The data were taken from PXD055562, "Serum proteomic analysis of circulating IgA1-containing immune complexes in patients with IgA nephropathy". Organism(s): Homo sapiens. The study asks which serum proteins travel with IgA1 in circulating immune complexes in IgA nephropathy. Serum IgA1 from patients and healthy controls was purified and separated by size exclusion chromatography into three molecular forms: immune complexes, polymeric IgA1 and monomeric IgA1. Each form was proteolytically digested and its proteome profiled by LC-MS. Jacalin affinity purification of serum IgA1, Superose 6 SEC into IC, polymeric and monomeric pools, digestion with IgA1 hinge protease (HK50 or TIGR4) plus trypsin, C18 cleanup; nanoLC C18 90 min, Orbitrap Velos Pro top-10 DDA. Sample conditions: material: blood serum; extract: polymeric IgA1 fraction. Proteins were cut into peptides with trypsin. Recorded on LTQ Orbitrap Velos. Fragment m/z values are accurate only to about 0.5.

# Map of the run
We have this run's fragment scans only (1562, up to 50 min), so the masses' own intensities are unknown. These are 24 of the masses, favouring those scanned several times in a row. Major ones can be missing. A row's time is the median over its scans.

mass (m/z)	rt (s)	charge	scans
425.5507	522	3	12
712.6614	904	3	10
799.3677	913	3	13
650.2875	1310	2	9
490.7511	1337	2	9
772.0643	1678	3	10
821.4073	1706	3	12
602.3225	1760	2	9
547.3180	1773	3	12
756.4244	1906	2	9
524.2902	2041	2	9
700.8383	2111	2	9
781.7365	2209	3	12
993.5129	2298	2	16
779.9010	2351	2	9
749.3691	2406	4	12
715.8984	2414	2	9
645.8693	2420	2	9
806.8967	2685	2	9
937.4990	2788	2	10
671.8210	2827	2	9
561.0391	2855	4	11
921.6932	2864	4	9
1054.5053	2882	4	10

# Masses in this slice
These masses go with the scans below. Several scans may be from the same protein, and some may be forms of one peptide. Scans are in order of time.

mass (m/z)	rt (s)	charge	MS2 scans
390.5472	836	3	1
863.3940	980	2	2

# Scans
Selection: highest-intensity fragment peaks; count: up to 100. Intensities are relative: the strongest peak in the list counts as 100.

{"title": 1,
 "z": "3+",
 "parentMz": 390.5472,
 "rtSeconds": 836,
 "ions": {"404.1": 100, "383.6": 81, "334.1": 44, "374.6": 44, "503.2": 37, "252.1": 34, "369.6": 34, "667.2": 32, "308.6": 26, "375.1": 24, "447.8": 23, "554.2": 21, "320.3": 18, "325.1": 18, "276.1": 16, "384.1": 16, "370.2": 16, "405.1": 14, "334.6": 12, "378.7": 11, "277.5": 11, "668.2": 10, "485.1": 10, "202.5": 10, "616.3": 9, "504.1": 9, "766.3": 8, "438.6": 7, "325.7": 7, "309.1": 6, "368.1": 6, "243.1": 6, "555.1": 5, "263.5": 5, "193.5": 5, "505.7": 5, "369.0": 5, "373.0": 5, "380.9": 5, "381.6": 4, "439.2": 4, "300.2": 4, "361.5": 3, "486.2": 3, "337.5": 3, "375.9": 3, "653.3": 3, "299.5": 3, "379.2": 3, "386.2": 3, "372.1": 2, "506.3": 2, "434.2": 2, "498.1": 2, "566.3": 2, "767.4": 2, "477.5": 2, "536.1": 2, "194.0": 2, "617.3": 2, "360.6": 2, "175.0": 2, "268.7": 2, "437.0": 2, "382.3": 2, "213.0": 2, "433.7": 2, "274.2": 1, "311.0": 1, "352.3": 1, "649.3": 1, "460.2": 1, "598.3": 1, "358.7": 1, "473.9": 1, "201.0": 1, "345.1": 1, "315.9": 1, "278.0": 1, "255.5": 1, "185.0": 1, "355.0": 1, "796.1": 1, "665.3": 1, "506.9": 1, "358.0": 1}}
Hits: {"SYM[Oxidation]VGLVEKK": "85%", "other": "15%"}
From: Protein phosphatase 1 regulatory subunit 36 (PPP1R36, Q96LQ0)
What each peak is: y3++ (202.5); y4++ (252.1); b5++ (277.5); y5++ (308.6); b6-H2O++ (325.1); b6++ (334.1); b7-H2O++ (374.6); b7++ (383.6); y3 (404.1); y3 iso1 (405.1); y4 (503.2); y4 iso1 (504.1); b5-H2O (536.1); b5 (554.2); b5 iso1 (555.1); y5 (616.3); y5 iso1 (617.3); b6 (667.2); b6 iso1 (668.2); b7 (766.3); b7 iso1 (767.4)

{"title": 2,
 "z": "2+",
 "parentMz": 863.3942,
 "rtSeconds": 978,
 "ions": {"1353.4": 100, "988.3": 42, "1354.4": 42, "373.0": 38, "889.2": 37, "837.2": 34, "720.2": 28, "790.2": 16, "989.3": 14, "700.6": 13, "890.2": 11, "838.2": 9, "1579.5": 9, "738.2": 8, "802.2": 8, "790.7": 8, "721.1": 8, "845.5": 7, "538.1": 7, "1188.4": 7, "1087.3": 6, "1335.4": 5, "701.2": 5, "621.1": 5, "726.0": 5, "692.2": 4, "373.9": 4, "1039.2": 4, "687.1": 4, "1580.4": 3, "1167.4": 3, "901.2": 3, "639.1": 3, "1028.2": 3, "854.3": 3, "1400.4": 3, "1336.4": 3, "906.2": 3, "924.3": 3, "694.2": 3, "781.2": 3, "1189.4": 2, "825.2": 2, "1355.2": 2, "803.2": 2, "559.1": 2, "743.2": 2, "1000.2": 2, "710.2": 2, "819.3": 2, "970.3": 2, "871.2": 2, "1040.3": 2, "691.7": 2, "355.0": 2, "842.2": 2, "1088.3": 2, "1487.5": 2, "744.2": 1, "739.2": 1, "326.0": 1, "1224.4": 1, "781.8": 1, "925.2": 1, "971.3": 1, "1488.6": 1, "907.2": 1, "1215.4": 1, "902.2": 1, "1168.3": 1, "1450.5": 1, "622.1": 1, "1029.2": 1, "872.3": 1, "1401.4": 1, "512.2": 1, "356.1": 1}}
Hits: {"VHFKEPYSDMTDEK": "85%", "other": "15%"}
From: Coiled-coil domain-containing protein 15 (CCDC15, Q0P6D6)
What each peak is: y3-H2O (373.0); y3-H2O iso1 (373.9); y6-H2O or b6-H2O (720.2); y6 or b6 (738.2); b13++ (790.2); y7 (825.2); p-H2O++ (854.3); b7 (901.2); b7 iso1 (902.2); y8 or b8 (988.3); b11 (1335.4); b11 iso1 (1336.4); b12 (1450.5); b13 (1579.5); b13 iso1 (1580.4)

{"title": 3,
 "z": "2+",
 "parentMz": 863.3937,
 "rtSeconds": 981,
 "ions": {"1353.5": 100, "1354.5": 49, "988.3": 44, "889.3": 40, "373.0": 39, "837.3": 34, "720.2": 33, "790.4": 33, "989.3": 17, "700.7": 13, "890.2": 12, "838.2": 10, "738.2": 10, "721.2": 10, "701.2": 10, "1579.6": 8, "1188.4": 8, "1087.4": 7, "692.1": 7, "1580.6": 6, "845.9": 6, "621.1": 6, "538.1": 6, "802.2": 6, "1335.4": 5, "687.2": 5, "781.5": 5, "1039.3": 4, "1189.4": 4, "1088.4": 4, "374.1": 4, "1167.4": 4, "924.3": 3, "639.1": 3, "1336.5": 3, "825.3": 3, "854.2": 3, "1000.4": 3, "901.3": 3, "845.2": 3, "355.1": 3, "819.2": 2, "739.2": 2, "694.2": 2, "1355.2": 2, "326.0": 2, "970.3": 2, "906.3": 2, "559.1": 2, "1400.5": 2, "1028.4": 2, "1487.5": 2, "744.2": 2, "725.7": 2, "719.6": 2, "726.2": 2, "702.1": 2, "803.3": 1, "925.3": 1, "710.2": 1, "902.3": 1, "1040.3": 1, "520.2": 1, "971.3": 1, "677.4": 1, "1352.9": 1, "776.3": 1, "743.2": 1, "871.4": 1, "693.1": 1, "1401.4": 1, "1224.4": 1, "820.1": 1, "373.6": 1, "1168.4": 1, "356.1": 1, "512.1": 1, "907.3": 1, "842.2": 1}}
The same precursor as scan 2 and at about the same time. Shared peaks include scan 2's b7, b11, b13, b13++ and y7.
Hits: {"VHFKEPYSDMTDEK": "90%"}
From: Coiled-coil domain-containing protein 15 (CCDC15, Q0P6D6)
What each peak is: y3-H2O (373.0); b6-H2O or y6-H2O (720.2); y6 (738.2); y6 iso1 (739.2); b13++ (790.4); y7 (825.3); p-H2O++ (854.2); b7 (901.3); b7 iso1 (902.3); y8 or b8 (988.3); b11 (1335.4); b11 iso1 (1336.5); b13 (1579.6); b13 iso1 (1580.6)

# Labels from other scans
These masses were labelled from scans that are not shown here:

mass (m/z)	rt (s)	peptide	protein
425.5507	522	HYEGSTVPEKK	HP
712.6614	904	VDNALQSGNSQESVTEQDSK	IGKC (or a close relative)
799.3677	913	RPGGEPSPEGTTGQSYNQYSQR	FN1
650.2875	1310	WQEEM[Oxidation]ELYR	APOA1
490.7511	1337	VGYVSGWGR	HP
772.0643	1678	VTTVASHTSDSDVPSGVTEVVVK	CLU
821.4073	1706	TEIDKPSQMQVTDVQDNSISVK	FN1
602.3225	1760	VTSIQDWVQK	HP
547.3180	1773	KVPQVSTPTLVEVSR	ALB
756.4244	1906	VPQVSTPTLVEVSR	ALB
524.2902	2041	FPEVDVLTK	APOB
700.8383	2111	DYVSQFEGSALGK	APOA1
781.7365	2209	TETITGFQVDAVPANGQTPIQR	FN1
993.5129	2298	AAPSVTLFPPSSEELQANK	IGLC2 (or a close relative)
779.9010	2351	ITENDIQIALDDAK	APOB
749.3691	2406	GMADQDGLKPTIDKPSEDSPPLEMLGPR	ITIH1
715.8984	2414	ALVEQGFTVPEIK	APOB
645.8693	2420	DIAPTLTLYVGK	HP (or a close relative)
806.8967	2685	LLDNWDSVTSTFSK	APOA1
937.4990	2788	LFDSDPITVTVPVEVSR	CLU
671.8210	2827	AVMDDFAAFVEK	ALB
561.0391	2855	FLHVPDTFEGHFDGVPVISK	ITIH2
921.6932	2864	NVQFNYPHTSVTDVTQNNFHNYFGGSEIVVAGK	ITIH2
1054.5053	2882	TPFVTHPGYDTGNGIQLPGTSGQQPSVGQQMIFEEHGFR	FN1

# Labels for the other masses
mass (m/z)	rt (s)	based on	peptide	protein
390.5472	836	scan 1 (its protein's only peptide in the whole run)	SYM[Oxidation]VGLVEKK	PPP1R36 (rests on one peptide)
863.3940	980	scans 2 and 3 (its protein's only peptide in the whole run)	VHFKEPYSDMTDEK	CCDC15 (rests on one peptide)